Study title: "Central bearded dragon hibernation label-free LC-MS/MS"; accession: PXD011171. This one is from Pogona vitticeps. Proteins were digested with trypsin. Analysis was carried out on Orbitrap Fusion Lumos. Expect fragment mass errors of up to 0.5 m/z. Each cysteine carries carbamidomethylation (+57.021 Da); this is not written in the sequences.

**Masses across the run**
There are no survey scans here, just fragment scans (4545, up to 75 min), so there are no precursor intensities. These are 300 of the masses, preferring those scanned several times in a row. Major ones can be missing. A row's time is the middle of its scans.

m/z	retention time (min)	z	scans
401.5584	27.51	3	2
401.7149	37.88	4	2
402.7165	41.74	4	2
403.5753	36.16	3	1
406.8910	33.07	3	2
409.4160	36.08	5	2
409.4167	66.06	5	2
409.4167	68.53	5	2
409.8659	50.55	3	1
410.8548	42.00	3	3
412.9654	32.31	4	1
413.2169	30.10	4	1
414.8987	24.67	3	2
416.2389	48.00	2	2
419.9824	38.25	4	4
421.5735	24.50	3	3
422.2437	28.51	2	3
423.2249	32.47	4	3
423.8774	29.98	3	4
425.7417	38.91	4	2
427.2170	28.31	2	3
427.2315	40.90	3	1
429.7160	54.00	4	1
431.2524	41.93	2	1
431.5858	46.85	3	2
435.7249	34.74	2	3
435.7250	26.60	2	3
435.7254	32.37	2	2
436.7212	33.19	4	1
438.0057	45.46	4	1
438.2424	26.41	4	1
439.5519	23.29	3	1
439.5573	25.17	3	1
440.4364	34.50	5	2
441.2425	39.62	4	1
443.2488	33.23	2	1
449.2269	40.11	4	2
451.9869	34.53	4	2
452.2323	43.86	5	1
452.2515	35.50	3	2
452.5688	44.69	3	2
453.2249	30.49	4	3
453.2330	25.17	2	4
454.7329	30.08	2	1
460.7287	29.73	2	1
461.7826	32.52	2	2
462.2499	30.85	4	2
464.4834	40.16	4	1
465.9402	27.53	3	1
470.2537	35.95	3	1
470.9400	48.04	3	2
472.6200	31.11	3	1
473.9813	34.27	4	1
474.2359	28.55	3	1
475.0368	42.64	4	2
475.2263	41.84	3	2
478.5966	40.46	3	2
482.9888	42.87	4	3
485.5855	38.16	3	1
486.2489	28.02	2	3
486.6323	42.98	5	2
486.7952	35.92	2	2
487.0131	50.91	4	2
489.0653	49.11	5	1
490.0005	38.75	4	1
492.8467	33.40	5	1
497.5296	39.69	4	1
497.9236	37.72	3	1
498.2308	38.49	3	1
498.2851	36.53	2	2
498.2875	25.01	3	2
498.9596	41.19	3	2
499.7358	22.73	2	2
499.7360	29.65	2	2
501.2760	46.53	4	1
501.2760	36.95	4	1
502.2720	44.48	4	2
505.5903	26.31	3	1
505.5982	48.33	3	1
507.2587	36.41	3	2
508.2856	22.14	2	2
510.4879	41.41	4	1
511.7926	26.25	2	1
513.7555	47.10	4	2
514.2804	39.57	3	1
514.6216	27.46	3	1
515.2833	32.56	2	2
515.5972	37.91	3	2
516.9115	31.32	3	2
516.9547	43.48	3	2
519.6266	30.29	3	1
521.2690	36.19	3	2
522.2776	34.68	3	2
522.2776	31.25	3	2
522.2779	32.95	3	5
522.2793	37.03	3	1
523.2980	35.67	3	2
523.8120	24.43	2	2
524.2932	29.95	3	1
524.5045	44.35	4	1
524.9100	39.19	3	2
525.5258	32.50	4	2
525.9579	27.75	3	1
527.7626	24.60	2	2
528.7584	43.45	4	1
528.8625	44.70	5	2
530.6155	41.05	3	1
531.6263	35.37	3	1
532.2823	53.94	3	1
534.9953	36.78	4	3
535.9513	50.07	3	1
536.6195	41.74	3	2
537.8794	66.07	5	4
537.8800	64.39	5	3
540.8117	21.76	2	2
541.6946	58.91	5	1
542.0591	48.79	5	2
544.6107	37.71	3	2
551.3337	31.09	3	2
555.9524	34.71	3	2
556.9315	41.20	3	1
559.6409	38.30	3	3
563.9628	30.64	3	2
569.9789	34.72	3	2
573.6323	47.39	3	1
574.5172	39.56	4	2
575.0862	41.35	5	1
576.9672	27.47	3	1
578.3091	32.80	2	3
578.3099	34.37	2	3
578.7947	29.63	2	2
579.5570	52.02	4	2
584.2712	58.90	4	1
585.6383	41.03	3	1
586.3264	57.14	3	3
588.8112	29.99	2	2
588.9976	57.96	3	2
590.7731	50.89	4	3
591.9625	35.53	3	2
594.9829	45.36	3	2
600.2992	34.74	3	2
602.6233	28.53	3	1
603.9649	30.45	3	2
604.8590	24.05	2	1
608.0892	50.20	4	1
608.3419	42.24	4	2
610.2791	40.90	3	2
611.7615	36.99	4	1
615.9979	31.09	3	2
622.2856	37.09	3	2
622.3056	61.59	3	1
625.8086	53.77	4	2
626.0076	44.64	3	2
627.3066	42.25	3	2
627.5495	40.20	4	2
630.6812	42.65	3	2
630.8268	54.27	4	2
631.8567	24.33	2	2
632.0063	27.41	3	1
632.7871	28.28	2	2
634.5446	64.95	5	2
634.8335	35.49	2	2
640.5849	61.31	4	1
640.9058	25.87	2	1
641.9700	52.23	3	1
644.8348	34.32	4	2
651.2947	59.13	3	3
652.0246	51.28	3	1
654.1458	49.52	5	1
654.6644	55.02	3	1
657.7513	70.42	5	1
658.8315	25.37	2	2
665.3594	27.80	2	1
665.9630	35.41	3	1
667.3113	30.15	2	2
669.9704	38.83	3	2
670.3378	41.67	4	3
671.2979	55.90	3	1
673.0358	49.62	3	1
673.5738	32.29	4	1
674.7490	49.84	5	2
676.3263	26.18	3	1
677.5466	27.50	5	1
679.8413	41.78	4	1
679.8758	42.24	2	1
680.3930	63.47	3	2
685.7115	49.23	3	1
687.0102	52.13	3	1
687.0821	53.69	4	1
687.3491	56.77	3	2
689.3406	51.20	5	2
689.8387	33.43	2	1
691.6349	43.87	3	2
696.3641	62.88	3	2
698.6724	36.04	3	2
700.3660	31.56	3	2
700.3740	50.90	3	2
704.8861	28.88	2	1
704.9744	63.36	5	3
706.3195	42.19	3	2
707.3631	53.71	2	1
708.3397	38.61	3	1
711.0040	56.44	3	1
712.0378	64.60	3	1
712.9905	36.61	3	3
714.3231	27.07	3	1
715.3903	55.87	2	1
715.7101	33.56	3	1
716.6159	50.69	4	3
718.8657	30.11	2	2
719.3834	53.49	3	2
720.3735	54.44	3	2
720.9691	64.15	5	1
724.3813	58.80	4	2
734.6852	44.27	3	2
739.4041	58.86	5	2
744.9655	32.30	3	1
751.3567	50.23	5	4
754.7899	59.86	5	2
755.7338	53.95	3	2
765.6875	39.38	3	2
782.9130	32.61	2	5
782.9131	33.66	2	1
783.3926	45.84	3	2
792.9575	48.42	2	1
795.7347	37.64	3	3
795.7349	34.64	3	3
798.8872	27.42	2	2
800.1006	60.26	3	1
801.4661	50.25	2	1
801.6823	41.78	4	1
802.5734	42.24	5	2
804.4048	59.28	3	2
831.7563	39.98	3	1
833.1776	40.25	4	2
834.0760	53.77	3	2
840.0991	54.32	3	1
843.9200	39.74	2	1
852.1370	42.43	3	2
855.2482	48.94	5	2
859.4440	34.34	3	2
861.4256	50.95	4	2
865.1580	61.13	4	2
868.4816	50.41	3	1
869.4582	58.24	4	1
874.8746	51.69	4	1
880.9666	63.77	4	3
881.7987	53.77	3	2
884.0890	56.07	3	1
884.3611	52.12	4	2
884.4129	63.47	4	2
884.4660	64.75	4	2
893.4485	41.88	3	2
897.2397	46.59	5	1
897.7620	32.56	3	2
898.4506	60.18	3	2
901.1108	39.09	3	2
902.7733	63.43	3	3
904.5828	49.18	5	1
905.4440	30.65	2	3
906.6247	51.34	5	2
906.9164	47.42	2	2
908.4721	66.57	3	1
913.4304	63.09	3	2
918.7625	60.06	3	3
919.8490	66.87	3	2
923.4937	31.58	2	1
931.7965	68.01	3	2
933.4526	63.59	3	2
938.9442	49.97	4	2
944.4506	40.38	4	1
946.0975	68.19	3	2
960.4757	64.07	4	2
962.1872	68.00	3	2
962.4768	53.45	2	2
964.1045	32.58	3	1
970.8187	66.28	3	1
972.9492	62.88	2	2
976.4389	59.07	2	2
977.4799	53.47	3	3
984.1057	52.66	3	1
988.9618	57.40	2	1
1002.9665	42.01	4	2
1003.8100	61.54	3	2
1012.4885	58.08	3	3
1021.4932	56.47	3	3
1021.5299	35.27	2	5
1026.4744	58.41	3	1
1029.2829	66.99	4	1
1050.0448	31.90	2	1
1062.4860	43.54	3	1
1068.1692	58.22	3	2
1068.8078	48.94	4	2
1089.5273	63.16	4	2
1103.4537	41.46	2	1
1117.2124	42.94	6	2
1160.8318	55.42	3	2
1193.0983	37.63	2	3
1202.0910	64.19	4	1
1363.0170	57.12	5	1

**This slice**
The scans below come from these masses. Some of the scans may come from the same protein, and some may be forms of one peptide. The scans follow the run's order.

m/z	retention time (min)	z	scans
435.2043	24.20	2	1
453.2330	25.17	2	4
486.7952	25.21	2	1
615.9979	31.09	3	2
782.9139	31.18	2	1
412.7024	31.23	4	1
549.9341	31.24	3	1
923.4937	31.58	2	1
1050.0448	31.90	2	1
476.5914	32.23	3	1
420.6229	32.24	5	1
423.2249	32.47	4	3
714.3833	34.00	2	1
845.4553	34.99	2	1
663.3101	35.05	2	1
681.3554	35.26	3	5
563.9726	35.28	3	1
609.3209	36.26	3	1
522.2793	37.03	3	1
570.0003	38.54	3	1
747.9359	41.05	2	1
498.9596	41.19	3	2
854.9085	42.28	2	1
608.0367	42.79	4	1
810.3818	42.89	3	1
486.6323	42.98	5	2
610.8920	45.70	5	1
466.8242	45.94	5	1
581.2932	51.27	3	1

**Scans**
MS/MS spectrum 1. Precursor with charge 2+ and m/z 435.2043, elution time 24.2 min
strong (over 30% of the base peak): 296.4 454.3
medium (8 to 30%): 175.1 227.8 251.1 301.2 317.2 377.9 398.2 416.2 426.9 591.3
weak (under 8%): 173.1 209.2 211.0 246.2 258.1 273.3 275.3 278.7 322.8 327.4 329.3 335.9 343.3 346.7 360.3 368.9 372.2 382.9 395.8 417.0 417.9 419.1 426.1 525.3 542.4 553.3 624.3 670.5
ID: DYHHAAR
Match confidence: firm, 99%
From: Myelin basic protein (MBP, A0ABM5GB16)
Annotation: 175.1 = y1, 246.2 = y2, 317.2 = y3, 454.3 = y4, 227.8 = y4 2+, 591.3 = y5, 296.4 = y5 2+, 377.9 = y6 2+, 416.2 = b3, 553.3 = b4, 624.3 = b5, 398.2 = b3-H2O, 251.1 = a2, 525.3 = a4, 417.0 = b3 13C

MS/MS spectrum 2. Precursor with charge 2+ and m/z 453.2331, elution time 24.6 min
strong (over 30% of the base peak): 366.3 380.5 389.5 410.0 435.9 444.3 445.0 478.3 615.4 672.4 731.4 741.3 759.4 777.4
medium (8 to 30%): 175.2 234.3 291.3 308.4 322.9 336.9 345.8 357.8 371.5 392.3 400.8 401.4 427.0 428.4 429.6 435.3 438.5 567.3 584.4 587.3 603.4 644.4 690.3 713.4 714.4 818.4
ID: SSFRHGSK
Match confidence: firm, 99%
From: Myelin basic protein (MBP, A0ABM5GB16)
Annotation: 234.3 = y2, 291.3 = y3, 428.4 = y4, 584.4 = y5, 731.4 = y6, 366.3 = y6 2+, 818.4 = y7, 410.0 = y7 2+, 175.2 = b2, 478.3 = b4, 615.4 = b5, 308.4 = b5 2+, 672.4 = b6, 336.9 = b6 2+, 759.4 = b7, 567.3 = y5-NH3, 713.4 = y6-H2O, 714.4 = y6-NH3, 644.4 = a6, 444.3 = p-H2O 2+

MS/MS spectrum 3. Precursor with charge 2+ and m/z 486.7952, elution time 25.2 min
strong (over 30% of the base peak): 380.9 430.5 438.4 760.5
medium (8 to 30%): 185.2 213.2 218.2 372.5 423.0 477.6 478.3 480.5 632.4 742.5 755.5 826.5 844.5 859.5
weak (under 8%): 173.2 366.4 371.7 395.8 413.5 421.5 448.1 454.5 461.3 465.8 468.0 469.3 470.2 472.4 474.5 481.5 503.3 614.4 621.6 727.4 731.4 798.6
ID: LVKEREAK
Match confidence: good, 90%
From: NADH dehydrogenase [ubiquinone] 1 beta subcomplex subunit 11, mitochondrial (NDUFB11, A0A6J0U0C5)
Annotation: 218.2 = y2, 503.3 = y4, 632.4 = y5, 760.5 = y6, 380.9 = y6 2+, 859.5 = y7, 430.5 = y7 2+, 213.2 = b2, 755.5 = b6, 826.5 = b7, 614.4 = y5-H2O, 742.5 = y6-H2O, 185.2 = a2, 798.6 = a7, 477.6 = p-H2O 2+

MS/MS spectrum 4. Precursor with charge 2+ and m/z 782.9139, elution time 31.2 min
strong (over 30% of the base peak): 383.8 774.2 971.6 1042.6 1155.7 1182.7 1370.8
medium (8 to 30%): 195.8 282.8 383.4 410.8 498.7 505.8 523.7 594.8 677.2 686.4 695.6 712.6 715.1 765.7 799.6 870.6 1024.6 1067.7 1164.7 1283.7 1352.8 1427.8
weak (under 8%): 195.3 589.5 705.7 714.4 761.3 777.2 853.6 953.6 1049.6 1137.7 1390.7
ID: HGSKLATASTIDHAR
Match confidence: firm, 99%
From: Myelin basic protein (MBP, A0ABM5GB16)
Annotation: 383.4 = y3, 712.6 = y6, 799.6 = y7, 870.6 = y8, 971.6 = y9, 1042.6 = y10, 1155.7 = y11, 1283.7 = y12, 1370.8 = y13, 686.4 = y13 2+, 1427.8 = y14, 714.4 = y14 2+, 195.3 = b2, 695.6 = b7, 383.8 = b8 2+, 1067.7 = b11, 1182.7 = b12, 1390.7 = b14, 953.6 = y9-H2O, 1024.6 = y10-H2O, 1137.7 = y11-H2O, 1352.8 = y13-H2O, 705.7 = y14-H2O 2+, 1049.6 = b11-H2O, 1164.7 = b12-H2O, 774.2 = p-H2O 2+

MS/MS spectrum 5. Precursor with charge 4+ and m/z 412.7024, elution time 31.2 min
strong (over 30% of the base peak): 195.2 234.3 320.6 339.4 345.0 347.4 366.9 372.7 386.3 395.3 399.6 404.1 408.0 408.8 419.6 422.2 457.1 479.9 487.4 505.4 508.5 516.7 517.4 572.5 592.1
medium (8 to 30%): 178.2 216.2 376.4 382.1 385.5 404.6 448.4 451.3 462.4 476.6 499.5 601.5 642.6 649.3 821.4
ID: GHKGYYHDGQGTLSK
Match confidence: firm, 99%
From: Myelin basic protein (MBP, A0ABM5GB16)
Annotation: 234.3 = y2, 347.4 = y3, 448.4 = y4, 505.4 = y5, 195.2 = b2, 422.2 = b7 2+, 479.9 = b8 2+, 320.6 = b8 3+, 508.5 = b9 2+, 339.4 = b9 3+, 572.5 = b10 2+, 382.1 = b10 3+, 216.2 = y2-H2O, 499.5 = b9-H2O 2+, 642.6 = b12-H2O 2+

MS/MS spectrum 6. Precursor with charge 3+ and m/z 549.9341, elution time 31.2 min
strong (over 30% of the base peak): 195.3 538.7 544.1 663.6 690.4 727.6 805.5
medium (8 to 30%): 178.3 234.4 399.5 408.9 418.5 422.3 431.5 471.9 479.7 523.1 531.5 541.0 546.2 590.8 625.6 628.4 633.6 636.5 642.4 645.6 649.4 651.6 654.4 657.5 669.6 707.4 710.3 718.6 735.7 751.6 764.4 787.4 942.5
Same neutral mass as scan 5, in a different charge state and at about the same time. Recurring here: that scan's b2, b7 2+ and y2.
ID: GHKGYYHDGQGTLSK
Match confidence: firm, 99%
From: Myelin basic protein (MBP, A0ABM5GB16)
Annotation: 234.4 = y2, 633.6 = y6, 690.4 = y7, 805.5 = y8, 942.5 = y9, 471.9 = y9 2+, 663.6 = y12 2+, 727.6 = y13 2+, 195.3 = b2, 422.3 = b7 2+, 651.6 = b12 2+, 751.6 = b14 2+, 431.5 = y4-NH3, 544.1 = p-H2O 3+

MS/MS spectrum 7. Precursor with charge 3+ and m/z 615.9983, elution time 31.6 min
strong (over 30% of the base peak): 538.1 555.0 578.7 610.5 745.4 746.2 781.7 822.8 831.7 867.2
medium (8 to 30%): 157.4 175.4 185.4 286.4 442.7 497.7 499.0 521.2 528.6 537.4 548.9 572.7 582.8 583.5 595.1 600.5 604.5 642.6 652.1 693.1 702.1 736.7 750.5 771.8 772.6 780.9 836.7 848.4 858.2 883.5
ID: LATASTIDHARHGSPRR
Match confidence: firm, 99%
From: Myelin basic protein (MBP, A0ABM5GB16)
Annotation: 175.4 = y1, 537.4 = y9 2+, 595.1 = y10 2+, 702.1 = y12 2+, 745.4 = y13 2+, 780.9 = y14 2+, 831.7 = y15 2+, 555.0 = y15 3+, 867.2 = y16 2+, 578.7 = y16 3+, 185.4 = b2, 286.4 = b3, 836.7 = b16 2+, 736.7 = y13-H2O 2+, 157.4 = a2 or y1-H2O, 572.7 = y5 or y16-H2O 3+, 610.5 = p-H2O 3+

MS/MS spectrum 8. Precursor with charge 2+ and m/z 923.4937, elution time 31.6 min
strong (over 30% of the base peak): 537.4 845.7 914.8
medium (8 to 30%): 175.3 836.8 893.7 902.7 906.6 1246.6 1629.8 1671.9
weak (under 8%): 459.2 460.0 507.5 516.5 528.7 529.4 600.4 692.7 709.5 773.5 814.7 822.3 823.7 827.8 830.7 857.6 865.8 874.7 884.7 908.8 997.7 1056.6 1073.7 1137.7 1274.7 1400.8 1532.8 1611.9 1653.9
Same neutral mass as scan 7, in a different charge state and at about the same time. The peaks in common include that scan's b16 2+, y1 and y9 2+.
ID: LATASTIDHARHGSPRR
Match confidence: good, 90%
From: Myelin basic protein (MBP, A0ABM5GB16)
Annotation: 175.3 = y1, 709.5 = y6, 1073.7 = y9, 537.4 = y9 2+, 773.5 = b8, 1137.7 = b11, 1274.7 = b12, 1671.9 = b16, 836.8 = b16 2+, 1056.6 = y9-NH3, 1400.8 = b14-H2O, 1653.9 = b16-H2O, 914.8 = p-H2O 2+

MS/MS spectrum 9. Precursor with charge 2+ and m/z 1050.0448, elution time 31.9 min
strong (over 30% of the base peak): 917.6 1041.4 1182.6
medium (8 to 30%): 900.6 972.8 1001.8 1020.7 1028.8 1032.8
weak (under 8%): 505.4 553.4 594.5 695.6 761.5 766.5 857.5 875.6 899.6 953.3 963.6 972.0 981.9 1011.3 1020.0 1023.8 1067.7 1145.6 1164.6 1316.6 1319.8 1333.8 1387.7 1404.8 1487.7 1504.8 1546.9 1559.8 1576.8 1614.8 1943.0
Relative to scan 4, the neutral mass is about 534.26 Da heavier. Recurring here: that scan's b7, b11 and b12. Shifted by that mass, divided by the ion's charge: that scan's y3 to 917.6 (y8 here), y7 to 1333.8 (y12 here), y8 to 1404.8 (y13 here), y10 to 1576.8 (y15 here), y13 2+ to 953.3 (y18 2+ here).
ID: HGSKLATASTIDHARHGSPR
Match confidence: firm, 99%
From: Myelin basic protein (MBP, A0ABM5GB16)
Annotation: 553.4 = y5, 917.6 = y8, 1032.8 = y9, 1145.6 = y10, 1333.8 = y12, 1404.8 = y13, 1576.8 = y15, 953.3 = y18 2+, 594.5 = b6, 695.6 = b7, 766.5 = b8, 1067.7 = b11, 1182.6 = b12, 1319.8 = b13, 1546.9 = b15, 899.6 = y8-H2O, 1487.7 = y14-H2O, 1559.8 = y15-NH3, 972.8 = y19-H2O 2+, 505.4 = b5-H2O, 1164.6 = b12-H2O, 900.6 = y8-NH3 or y17-H2O 2+, 1041.4 = p-H2O 2+

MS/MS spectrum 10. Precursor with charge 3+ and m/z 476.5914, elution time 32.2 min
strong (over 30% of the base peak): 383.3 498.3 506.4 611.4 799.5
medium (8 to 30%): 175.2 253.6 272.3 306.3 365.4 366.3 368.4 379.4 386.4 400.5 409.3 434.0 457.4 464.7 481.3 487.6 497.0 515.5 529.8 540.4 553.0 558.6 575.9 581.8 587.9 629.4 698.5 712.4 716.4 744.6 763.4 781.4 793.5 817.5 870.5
Compared with scan 4, the neutral mass is about 137.06 Da lighter. Shared peaks include scan 4's y3, y6, y7 and y8.
ID: GSKLATASTIDHAR
Match confidence: firm, 99%
From: Myelin basic protein (MBP, A0ABM5GB16)
Annotation: 175.2 = y1, 383.3 = y3, 498.3 = y4, 611.4 = y5, 712.4 = y6, 799.5 = y7, 870.5 = y8, 386.4 = b4, 629.4 = b7, 716.4 = b8, 817.5 = b9, 409.3 = b9 2+, 781.4 = y7-H2O, 368.4 = b4-H2O, 540.4 = b6-H2O, 698.5 = b8-H2O, 306.3 = y5 2+ or b7-H2O 2+, 400.5 = y7 2+ or b9-H2O 2+

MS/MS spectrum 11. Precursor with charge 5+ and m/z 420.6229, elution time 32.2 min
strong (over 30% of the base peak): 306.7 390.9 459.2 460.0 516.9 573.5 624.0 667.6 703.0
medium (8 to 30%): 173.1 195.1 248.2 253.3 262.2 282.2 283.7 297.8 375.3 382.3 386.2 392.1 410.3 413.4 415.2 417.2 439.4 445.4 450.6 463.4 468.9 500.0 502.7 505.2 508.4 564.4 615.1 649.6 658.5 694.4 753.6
ID: HGSKLATASTIDHARHGSPR
Match confidence: firm, 99%
From: Myelin basic protein (MBP, A0ABM5GB16)
Annotation: 390.9 = y7 2+, 459.2 = y8 2+, 516.9 = y9 2+, 573.5 = y10 2+, 624.0 = y11 2+, 667.6 = y12 2+, 445.4 = y12 3+, 703.0 = y13 2+, 753.6 = y14 2+, 195.1 = b2, 282.2 = b3, 410.3 = b4, 262.2 = b5 2+, 297.8 = b6 2+, 505.2 = b5-H2O, 468.9 = b10-H2O 2+ or y13 3+, 417.2 = p-H2O 5+

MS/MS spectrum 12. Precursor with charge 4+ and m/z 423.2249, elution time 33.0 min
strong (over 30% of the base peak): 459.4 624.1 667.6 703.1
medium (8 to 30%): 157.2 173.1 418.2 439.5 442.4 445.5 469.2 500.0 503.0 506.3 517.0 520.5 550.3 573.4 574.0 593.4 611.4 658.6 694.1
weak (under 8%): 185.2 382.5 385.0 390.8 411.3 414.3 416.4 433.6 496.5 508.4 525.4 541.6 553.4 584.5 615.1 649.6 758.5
Compared with scan 8, the neutral mass is about 156.10 Da lighter. Shifted by that mass, divided by the ion's charge: that scan's b16 2+ to 758.5 (b15 2+ here), y6 to 553.4 (y5 here), y9 2+ to 459.4 (y8 2+ here).
ID: LATASTIDHARHGSPR
Match confidence: firm, 99%
From: Myelin basic protein (MBP, A0ABM5GB16)
Annotation: 553.4 = y5, 390.8 = y7 2+, 459.4 = y8 2+, 517.0 = y9 2+, 573.4 = y10 2+, 624.1 = y11 2+, 667.6 = y12 2+, 445.5 = y12 3+, 703.1 = y13 2+, 469.2 = y13 3+, 185.2 = b2, 758.5 = b15 2+, 506.3 = b15 3+, 157.2 = a2 or y1-H2O

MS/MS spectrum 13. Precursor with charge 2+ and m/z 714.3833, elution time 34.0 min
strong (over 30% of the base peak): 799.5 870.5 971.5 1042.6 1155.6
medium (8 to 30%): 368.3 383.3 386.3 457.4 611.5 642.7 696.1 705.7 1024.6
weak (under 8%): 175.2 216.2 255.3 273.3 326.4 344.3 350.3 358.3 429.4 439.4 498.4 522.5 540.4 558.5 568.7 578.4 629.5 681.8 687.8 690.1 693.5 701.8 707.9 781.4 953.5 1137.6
Same neutral mass as scan 10, at another charge, but 2 min later. The peaks in common include that scan's b4, b7, y1, y3, y4, y7 and y8.
ID: GSKLATASTIDHAR
Match confidence: firm, 99%
From: Myelin basic protein (MBP, A0ABM5GB16)
Annotation: 175.2 = y1, 383.3 = y3, 498.4 = y4, 799.5 = y7, 870.5 = y8, 971.5 = y9, 1042.6 = y10, 1155.6 = y11, 578.4 = y11 2+, 642.7 = y12 2+, 273.3 = b3, 386.3 = b4, 457.4 = b5, 558.5 = b6, 629.5 = b7, 781.4 = y7-H2O, 953.5 = y9-H2O, 1024.6 = y10-H2O, 1137.6 = y11-H2O, 255.3 = b3-H2O, 368.3 = b4-H2O, 439.4 = b5-H2O, 540.4 = b6-H2O, 358.3 = a4, 429.4 = a5, 611.5 = y5 or b7-H2O, 705.7 = p-H2O 2+

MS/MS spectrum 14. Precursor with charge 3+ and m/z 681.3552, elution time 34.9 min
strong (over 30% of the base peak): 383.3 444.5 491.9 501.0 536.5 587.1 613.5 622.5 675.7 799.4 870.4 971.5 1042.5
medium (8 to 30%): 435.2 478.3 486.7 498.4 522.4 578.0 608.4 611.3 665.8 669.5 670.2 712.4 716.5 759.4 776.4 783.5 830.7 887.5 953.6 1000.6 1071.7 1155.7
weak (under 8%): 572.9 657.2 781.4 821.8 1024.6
Relative to scan 4, the neutral mass is about 477.23 Da heavier. Recurring here: scan 4's y3, y6, y7, y8, y9, y10 and y11. Moved by the same mass, divided by the ion's charge: scan 4's b8 2+ to 622.5 (b12 2+ here).
ID: SSFRHGSKLATASTIDHAR
Match confidence: firm, 99%
From: Myelin basic protein (MBP, A0ABM5GB16)
Annotation: 383.3 = y3, 498.4 = y4, 611.3 = y5, 712.4 = y6, 799.4 = y7, 870.4 = y8, 971.5 = y9, 486.7 = y9 2+, 1042.5 = y10, 1155.7 = y11, 478.3 = b4, 759.4 = b7, 887.5 = b8, 1000.6 = b9, 501.0 = b9 2+, 1071.7 = b10, 536.5 = b10 2+, 587.1 = b11 2+, 622.5 = b12 2+, 665.8 = b13 2+, 716.5 = b14 2+, 830.7 = b16 2+, 781.4 = y7-H2O, 1024.6 = y10-H2O, 491.9 = b9-H2O 2+, 578.0 = b11-H2O 2+, 613.5 = b12-H2O 2+, 444.5 = b8 2+ or b13 3+, 675.7 = p-H2O 3+

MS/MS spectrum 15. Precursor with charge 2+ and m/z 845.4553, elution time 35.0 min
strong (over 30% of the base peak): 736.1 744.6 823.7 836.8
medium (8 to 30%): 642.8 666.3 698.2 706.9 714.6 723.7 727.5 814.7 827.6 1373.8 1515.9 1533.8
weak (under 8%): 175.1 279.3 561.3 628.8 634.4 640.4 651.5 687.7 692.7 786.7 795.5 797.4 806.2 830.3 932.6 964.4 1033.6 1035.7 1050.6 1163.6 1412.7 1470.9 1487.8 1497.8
ID: TTPPLQAKGRGSSFSR
Match confidence: good, 90%
From: Myelin basic protein (MBP, A0ABM5GB16)
Annotation: 640.4 = y6, 744.6 = y14 2+, 1050.6 = b10, 1515.9 = b15, 964.4 = y9-NH3, 1035.7 = y10-NH3, 1163.6 = y11-NH3, 1373.8 = y13-NH3, 1470.9 = y14-NH3, 1033.6 = b10-NH3, 1497.8 = b15-H2O, 836.8 = p-H2O 2+

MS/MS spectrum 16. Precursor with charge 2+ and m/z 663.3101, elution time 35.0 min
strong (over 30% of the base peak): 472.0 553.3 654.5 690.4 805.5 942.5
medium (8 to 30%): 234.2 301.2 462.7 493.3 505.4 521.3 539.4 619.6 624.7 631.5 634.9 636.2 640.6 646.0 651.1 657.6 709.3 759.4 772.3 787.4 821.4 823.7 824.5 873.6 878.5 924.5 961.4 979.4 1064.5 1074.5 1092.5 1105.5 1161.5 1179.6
Relative to scan 6, this peptide measures about 322.17 Da lighter. The peaks in common include that scan's y2, y7, y8, y9 and y9 2+.
ID: GYYHDGQGTLSK
Match confidence: firm, 99%
From: Myelin basic protein (MBP, A0ABM5GB16)
Annotation: 234.2 = y2, 505.4 = y5, 690.4 = y7, 805.5 = y8, 942.5 = y9, 472.0 = y9 2+, 1105.5 = y10, 553.3 = y10 2+, 634.9 = y11 2+, 521.3 = b4, 636.2 = b5, 821.4 = b7, 878.5 = b8, 979.4 = b9, 1092.5 = b10, 1179.6 = b11, 787.4 = y8-H2O, 924.5 = y9-H2O, 961.4 = b9-H2O, 1074.5 = b10-H2O, 1161.5 = b11-H2O, 493.3 = a4, 1064.5 = a10, 654.5 = p-H2O 2+

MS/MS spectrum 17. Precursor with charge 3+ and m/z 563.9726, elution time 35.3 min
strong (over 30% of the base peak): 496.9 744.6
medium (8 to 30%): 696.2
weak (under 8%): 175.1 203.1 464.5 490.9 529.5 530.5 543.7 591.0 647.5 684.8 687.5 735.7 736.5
ID: TTPPLQAKGRGSSFSR
Match confidence: good, 90%
From: Myelin basic protein (MBP, A0ABM5GB16)
Annotation: 647.5 = y12 2+, 696.2 = y13 2+, 464.5 = y13 3+, 744.6 = y14 2+, 496.9 = y14 3+, 203.1 = b2

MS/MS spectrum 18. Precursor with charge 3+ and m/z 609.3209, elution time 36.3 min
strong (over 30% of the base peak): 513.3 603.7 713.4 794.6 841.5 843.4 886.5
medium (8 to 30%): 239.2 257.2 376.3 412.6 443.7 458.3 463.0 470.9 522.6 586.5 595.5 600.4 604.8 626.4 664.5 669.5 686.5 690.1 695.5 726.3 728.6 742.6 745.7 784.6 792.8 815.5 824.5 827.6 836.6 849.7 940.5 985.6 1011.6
ID: KLQESTQAVQSLHGSGR
Match confidence: firm, 99%
From: non-specific serine/threonine protein kinase (CDC42BPB, A0A6J0TL97)
Annotation: 376.3 = y4, 513.3 = y5, 257.2 = y5 2+, 626.4 = y6, 713.4 = y7, 841.5 = y8, 940.5 = y9, 470.9 = y9 2+, 1011.6 = y10, 664.5 = y13 2+, 792.8 = y15 2+, 849.7 = y16 2+, 586.5 = b5, 815.5 = b7, 886.5 = b8, 443.7 = b8 2+, 985.6 = b9, 669.5 = b6-H2O, 745.7 = b14-H2O 2+, 603.7 = p-H2O 3+

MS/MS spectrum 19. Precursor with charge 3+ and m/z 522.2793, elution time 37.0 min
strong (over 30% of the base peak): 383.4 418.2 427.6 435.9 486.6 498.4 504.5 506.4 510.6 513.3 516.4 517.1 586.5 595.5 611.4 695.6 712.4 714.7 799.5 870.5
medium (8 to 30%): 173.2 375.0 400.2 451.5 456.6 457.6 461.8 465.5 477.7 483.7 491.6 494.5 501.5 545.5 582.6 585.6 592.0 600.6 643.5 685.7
Same neutral mass as scan 4, at another charge, but 6 min later. Shared peaks include that scan's y3, y6, y7, y8 and y14 2+.
ID: HGSKLATASTIDHAR
Match confidence: firm, 99%
From: Myelin basic protein (MBP, A0ABM5GB16)
Annotation: 383.4 = y3, 498.4 = y4, 611.4 = y5, 712.4 = y6, 799.5 = y7, 400.2 = y7 2+, 870.5 = y8, 435.9 = y8 2+, 486.6 = y9 2+, 714.7 = y14 2+, 427.6 = b9 2+, 592.0 = b12 2+, 375.0 = b8-H2O 2+, 516.4 = p-H2O 3+

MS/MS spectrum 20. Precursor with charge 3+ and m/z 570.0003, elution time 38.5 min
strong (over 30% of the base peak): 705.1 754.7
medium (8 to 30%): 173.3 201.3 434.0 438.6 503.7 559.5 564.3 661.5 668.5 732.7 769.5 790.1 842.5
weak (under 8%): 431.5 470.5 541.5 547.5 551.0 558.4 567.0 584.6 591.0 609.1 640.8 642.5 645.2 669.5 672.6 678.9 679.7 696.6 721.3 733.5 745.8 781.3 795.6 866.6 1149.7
ID: SIVSPRTTPPLQAKGR
Match confidence: firm, 99%
From: Myelin basic protein (MBP, A0ABM5GB16)
Annotation: 431.5 = y4, 559.5 = y5, 672.6 = y6, 769.5 = y7, 866.6 = y8, 434.0 = y8 2+, 661.5 = y12 2+, 705.1 = y13 2+, 754.7 = y14 2+, 503.7 = y14 3+, 201.3 = b2, 842.5 = b8, 1149.7 = b11, 745.8 = y14-H2O 2+, 173.3 = a2, 564.3 = p-H2O 3+

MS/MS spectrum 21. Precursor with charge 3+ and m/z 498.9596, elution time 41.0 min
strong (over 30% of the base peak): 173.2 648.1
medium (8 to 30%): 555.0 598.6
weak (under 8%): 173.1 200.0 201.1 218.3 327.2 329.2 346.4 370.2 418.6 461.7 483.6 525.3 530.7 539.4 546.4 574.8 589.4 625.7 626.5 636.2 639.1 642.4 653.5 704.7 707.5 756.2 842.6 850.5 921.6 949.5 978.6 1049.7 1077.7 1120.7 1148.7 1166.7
Against scan 20, the neutral mass is about 213.12 Da lighter. Recurring here: that scan's b8. Moved by the same mass, divided by the ion's charge: that scan's y4 to 218.3 (y2 here), y8 to 653.5 (y6 here), y12 2+ to 555.0 (y10 2+ here), y13 2+ to 598.6 (y11 2+ here), y14 2+ to 648.1 (y12 2+ here).
ID: SIVSPRTTPPLQAK
Match confidence: firm, 99%
From: Myelin basic protein (MBP, A0ABM5GB16)
Annotation: 218.3 = y2, 653.5 = y6, 555.0 = y10 2+, 598.6 = y11 2+, 648.1 = y12 2+, 842.6 = b8, 539.4 = y5-NH3, 589.4 = y11-H2O 2+, 639.1 = y12-H2O 2+, 173.2 = a2

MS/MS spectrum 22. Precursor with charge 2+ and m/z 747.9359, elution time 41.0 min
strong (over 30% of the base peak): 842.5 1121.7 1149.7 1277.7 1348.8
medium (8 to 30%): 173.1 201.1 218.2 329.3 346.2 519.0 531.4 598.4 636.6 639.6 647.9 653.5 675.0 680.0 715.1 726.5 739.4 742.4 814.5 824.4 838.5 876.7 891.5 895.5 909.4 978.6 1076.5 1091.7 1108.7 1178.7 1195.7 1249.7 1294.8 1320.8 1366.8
The same neutral mass as scan 21, in a different charge state and at about the same time. Recurring here: that scan's b8, y2, y6, y11 2+ and y12 2+.
ID: SIVSPRTTPPLQAK
Match confidence: firm, 99%
From: Myelin basic protein (MBP, A0ABM5GB16)
Annotation: 218.2 = y2, 346.2 = y3, 653.5 = y6, 1108.7 = y10, 1195.7 = y11, 598.4 = y11 2+, 1294.8 = y12, 647.9 = y12 2+, 201.1 = b2, 842.5 = b8, 519.0 = b10 2+, 1149.7 = b11, 1277.7 = b12, 1348.8 = b13, 675.0 = b13 2+, 329.3 = y3-NH3, 838.5 = y8-NH3, 1091.7 = y10-NH3, 1178.7 = y11-NH3, 173.1 = a2, 814.5 = a8, 1121.7 = a11, 1249.7 = a12, 1320.8 = a13

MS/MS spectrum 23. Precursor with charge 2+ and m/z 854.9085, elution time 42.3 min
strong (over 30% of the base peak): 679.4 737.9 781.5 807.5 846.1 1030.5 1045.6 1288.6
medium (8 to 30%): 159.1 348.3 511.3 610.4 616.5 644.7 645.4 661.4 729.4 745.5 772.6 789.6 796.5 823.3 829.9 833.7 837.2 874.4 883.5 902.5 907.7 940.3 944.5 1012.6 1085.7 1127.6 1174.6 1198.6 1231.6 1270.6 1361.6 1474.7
ID: FSWGGETHKPAYGSGK
Match confidence: firm, 99%
From: Myelin basic protein (MBP, A0ABM5GB16)
Annotation: 348.3 = y4, 511.3 = y5, 679.4 = y7, 807.5 = y8, 944.5 = y9, 1045.6 = y10, 1174.6 = y11, 1231.6 = y12, 616.5 = y12 2+, 1288.6 = y13, 1474.7 = y14, 737.9 = y14 2+, 781.5 = y15 2+, 902.5 = b8, 1030.5 = b9, 1127.6 = b10, 1198.6 = b11, 1361.6 = b12, 661.4 = y7-H2O, 1270.6 = y13-H2O, 772.6 = y15-H2O 2+, 874.4 = a8, 846.1 = p-H2O 2+, 159.1 = Imm-W

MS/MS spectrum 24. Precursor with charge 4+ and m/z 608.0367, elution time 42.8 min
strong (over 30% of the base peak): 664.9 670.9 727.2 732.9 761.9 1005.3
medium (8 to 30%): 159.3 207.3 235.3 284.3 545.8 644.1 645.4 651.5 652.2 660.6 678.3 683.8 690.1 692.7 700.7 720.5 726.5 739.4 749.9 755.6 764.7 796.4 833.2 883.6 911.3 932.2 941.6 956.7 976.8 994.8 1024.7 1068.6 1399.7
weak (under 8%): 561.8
Against scan 23, this peptide measures about 720.32 Da heavier. Moved by the same mass, divided by the ion's charge: scan 23's y4 to 1068.6 (y9 here), y7 to 1399.7 (y12 here), y12 2+ to 976.8 (y17 2+ here).
ID: FSWGGETHKPAYGSGKYYEHK
Match confidence: firm, 99%
From: Myelin basic protein (MBP, A0ABM5GB16)
Annotation: 284.3 = y2, 739.4 = y5, 1068.6 = y9, 652.2 = y11 2+, 1399.7 = y12, 700.7 = y12 2+, 764.7 = y13 2+, 833.2 = y14 2+, 883.6 = y15 2+, 976.8 = y17 2+, 1005.3 = y18 2+, 235.3 = b2, 761.9 = b20 3+, 207.3 = y3 2+ or a2, 755.6 = y13-H2O 2+ or y20-H2O 3+, 159.3 = Imm-W

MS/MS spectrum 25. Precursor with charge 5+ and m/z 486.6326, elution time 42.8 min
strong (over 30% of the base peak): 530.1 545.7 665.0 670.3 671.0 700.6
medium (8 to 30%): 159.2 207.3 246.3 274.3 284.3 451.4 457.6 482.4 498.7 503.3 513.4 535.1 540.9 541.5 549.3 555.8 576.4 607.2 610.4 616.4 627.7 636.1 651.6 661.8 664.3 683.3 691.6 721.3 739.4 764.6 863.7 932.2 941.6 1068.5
The same neutral mass as scan 24, at another charge and at about the same time. Recurring here: that scan's y2, y5, y9, y12 2+ and y13 2+.
ID: FSWGGETHKPAYGSGKYYEHK
Match confidence: firm, 99%
From: Myelin basic protein (MBP, A0ABM5GB16)
Annotation: 284.3 = y2, 576.4 = y4, 739.4 = y5, 1068.5 = y9, 616.4 = y10 2+, 700.6 = y12 2+, 764.6 = y13 2+, 670.3 = y18 3+, 664.3 = b6, 207.3 = y3 2+ or a2, 535.1 = b5 or y9 2+, 651.6 = y17 3+ or y11 2+, 159.2 = Imm-W

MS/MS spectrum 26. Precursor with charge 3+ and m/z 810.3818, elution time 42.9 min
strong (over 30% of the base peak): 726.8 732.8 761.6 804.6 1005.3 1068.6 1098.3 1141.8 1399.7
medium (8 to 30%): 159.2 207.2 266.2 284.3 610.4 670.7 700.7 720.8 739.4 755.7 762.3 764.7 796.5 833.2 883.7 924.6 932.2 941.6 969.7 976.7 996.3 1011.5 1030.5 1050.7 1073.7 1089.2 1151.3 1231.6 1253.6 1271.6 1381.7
Same neutral mass as scan 25, at another charge and at about the same time. Recurring here: that scan's y2, y5, y9, y12 2+, y13 2+ and y18 3+.
ID: FSWGGETHKPAYGSGKYYEHK
Match confidence: firm, 99%
From: Myelin basic protein (MBP, A0ABM5GB16)
Annotation: 284.3 = y2, 739.4 = y5, 924.6 = y7, 1011.5 = y8, 1068.6 = y9, 1231.6 = y10, 1399.7 = y12, 700.7 = y12 2+, 764.7 = y13 2+, 833.2 = y14 2+, 883.7 = y15 2+, 976.7 = y17 2+, 1005.3 = y18 2+, 670.7 = y18 3+, 1098.3 = y19 2+, 732.8 = y19 3+, 1141.8 = y20 2+, 761.6 = y20 3+, 1030.5 = b9, 1073.7 = b19 2+, 266.2 = y2-H2O, 1050.7 = y9-H2O, 996.3 = y18-H2O 2+, 1089.2 = y19-H2O 2+, 207.2 = a2 or y3 2+, 804.6 = p-H2O 3+, 159.2 = Imm-W

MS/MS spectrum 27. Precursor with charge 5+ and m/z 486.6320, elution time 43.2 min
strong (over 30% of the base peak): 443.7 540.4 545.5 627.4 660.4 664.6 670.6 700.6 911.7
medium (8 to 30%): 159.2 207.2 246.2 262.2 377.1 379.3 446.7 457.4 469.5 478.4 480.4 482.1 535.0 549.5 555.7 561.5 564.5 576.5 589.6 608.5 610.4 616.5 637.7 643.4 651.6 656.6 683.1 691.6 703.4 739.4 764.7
The same neutral mass as scan 26, in a different charge state and at about the same time. Recurring here: that scan's y5, y12 2+, y13 2+ and y18 3+.
ID: FSWGGETHKPAYGSGKYYEHK
Match confidence: firm, 99%
From: Myelin basic protein (MBP, A0ABM5GB16)
Annotation: 576.5 = y4, 739.4 = y5, 616.5 = y10 2+, 700.6 = y12 2+, 764.7 = y13 2+, 589.6 = y15 3+, 670.6 = y18 3+, 478.4 = b4, 207.2 = y3 2+ or a2, 564.5 = b10 2+ or b16 3+, 651.6 = y17 3+ or y11 2+, 159.2 = Imm-W

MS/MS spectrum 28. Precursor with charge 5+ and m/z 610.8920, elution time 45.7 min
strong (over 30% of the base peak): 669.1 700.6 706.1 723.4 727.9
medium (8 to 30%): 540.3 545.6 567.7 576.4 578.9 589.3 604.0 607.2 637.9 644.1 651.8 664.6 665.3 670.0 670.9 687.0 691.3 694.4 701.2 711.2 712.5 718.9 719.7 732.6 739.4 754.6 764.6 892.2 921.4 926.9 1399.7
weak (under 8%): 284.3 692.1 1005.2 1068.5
Relative to scan 25, this peptide measures about 621.30 Da heavier. Shared peaks include scan 25's y2, y4, y5, y9, y12 2+ and y13 2+.
ID: GSSFSRFSWGGETHKPAYGSGKYYEHK
Match confidence: good, 90%
From: Myelin basic protein (MBP, A0ABM5GB16)
Annotation: 284.3 = y2, 576.4 = y4, 739.4 = y5, 1068.5 = y9, 1399.7 = y12, 700.6 = y12 2+, 764.6 = y13 2+, 1005.2 = y18 2+, 732.6 = y19 3+, 578.9 = b11 2+, 651.8 = y11 2+ or y17 3+

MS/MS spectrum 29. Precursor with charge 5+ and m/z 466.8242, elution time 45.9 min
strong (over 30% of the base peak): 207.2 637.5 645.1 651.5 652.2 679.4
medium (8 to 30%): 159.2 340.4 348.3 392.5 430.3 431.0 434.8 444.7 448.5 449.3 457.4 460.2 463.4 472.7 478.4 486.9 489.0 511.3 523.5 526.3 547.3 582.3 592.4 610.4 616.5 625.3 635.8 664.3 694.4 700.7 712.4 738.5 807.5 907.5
Compared with scan 23, this peptide measures about 621.28 Da heavier. Shared peaks include scan 23's y4, y5, y7, y8 and y12 2+.
ID: GSSFSRFSWGGETHKPAYGSGK
Match confidence: firm, 99%
From: Myelin basic protein (MBP, A0ABM5GB16)
Annotation: 348.3 = y4, 511.3 = y5, 582.3 = y6, 679.4 = y7, 340.4 = y7 2+, 807.5 = y8, 523.5 = y10 2+, 392.5 = y11 3+, 616.5 = y12 2+, 645.1 = y13 2+, 651.5 = y18 3+, 700.7 = y19 3+, 463.4 = p-H2O 5+, 159.2 = Imm-W

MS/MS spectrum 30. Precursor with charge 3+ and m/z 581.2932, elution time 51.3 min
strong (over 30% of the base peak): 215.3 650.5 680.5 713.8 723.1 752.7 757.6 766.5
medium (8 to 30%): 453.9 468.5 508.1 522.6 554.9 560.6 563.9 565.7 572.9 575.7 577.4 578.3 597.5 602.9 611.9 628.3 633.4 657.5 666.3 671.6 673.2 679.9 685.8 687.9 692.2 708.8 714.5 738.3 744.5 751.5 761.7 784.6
Compared with scan 16, this peptide measures about 416.25 Da heavier. Moved by the same mass, divided by the ion's charge: that scan's y2 to 650.5 (y5 here), y9 2+ to 679.9 (y12 2+ here), y10 2+ to 761.7 (y13 2+ here).
ID: GYYHDGQGTLSKIFR
Match confidence: good, 90%
From: Myelin basic protein (MBP, A0ABM5GB16)
Annotation: 650.5 = y5, 679.9 = y12 2+, 453.9 = y12 3+, 761.7 = y13 2+, 508.1 = y13 3+, 784.6 = b14 2+, 633.4 = y5-NH3

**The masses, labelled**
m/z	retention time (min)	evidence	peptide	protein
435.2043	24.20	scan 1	DYHHAAR	MBP
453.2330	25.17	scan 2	SSFRHGSK	MBP
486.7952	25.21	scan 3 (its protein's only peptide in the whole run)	LVKEREAK	NDUFB11 (rests on one peptide)
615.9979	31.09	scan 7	LATASTIDHARHGSPRR	MBP
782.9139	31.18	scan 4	HGSKLATASTIDHAR	MBP
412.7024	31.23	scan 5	GHKGYYHDGQGTLSK	MBP
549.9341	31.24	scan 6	GHKGYYHDGQGTLSK	MBP
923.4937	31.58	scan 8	LATASTIDHARHGSPRR	MBP
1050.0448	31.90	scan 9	HGSKLATASTIDHARHGSPR	MBP
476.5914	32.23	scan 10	GSKLATASTIDHAR	MBP
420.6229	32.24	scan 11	HGSKLATASTIDHARHGSPR	MBP
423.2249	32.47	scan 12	LATASTIDHARHGSPR	MBP
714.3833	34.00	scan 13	GSKLATASTIDHAR	MBP
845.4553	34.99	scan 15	TTPPLQAKGRGSSFSR	MBP
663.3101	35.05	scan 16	GYYHDGQGTLSK	MBP
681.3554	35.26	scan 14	SSFRHGSKLATASTIDHAR	MBP
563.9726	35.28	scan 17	TTPPLQAKGRGSSFSR	MBP
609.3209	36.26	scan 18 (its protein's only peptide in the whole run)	KLQESTQAVQSLHGSGR	CDC42BPB (rests on one peptide)
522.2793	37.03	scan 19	HGSKLATASTIDHAR	MBP
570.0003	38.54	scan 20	SIVSPRTTPPLQAKGR	MBP
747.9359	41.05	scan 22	SIVSPRTTPPLQAK	MBP
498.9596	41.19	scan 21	SIVSPRTTPPLQAK	MBP
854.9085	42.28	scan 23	FSWGGETHKPAYGSGK	MBP
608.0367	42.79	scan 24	FSWGGETHKPAYGSGKYYEHK	MBP
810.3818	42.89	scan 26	FSWGGETHKPAYGSGKYYEHK	MBP
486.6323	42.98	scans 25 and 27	FSWGGETHKPAYGSGKYYEHK	MBP
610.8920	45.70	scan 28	GSSFSRFSWGGETHKPAYGSGKYYEHK	MBP
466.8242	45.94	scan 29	GSSFSRFSWGGETHKPAYGSGK	MBP
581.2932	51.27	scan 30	GYYHDGQGTLSKIFR	MBP

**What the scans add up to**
- Scans 1, 2, 4, 5, 6, 7, 8, 9, 10, 11, 12, 13, 14, 15, 16, 17, 19, 20, 21, 22, 23, 24, 25, 26, 27, 28, 29 and 30: 18 peptides of Myelin basic protein (MBP, A0ABM5GB16). These scans cover residues 141-165, 204-210, 239-281 and 286-303 of its 322 residues.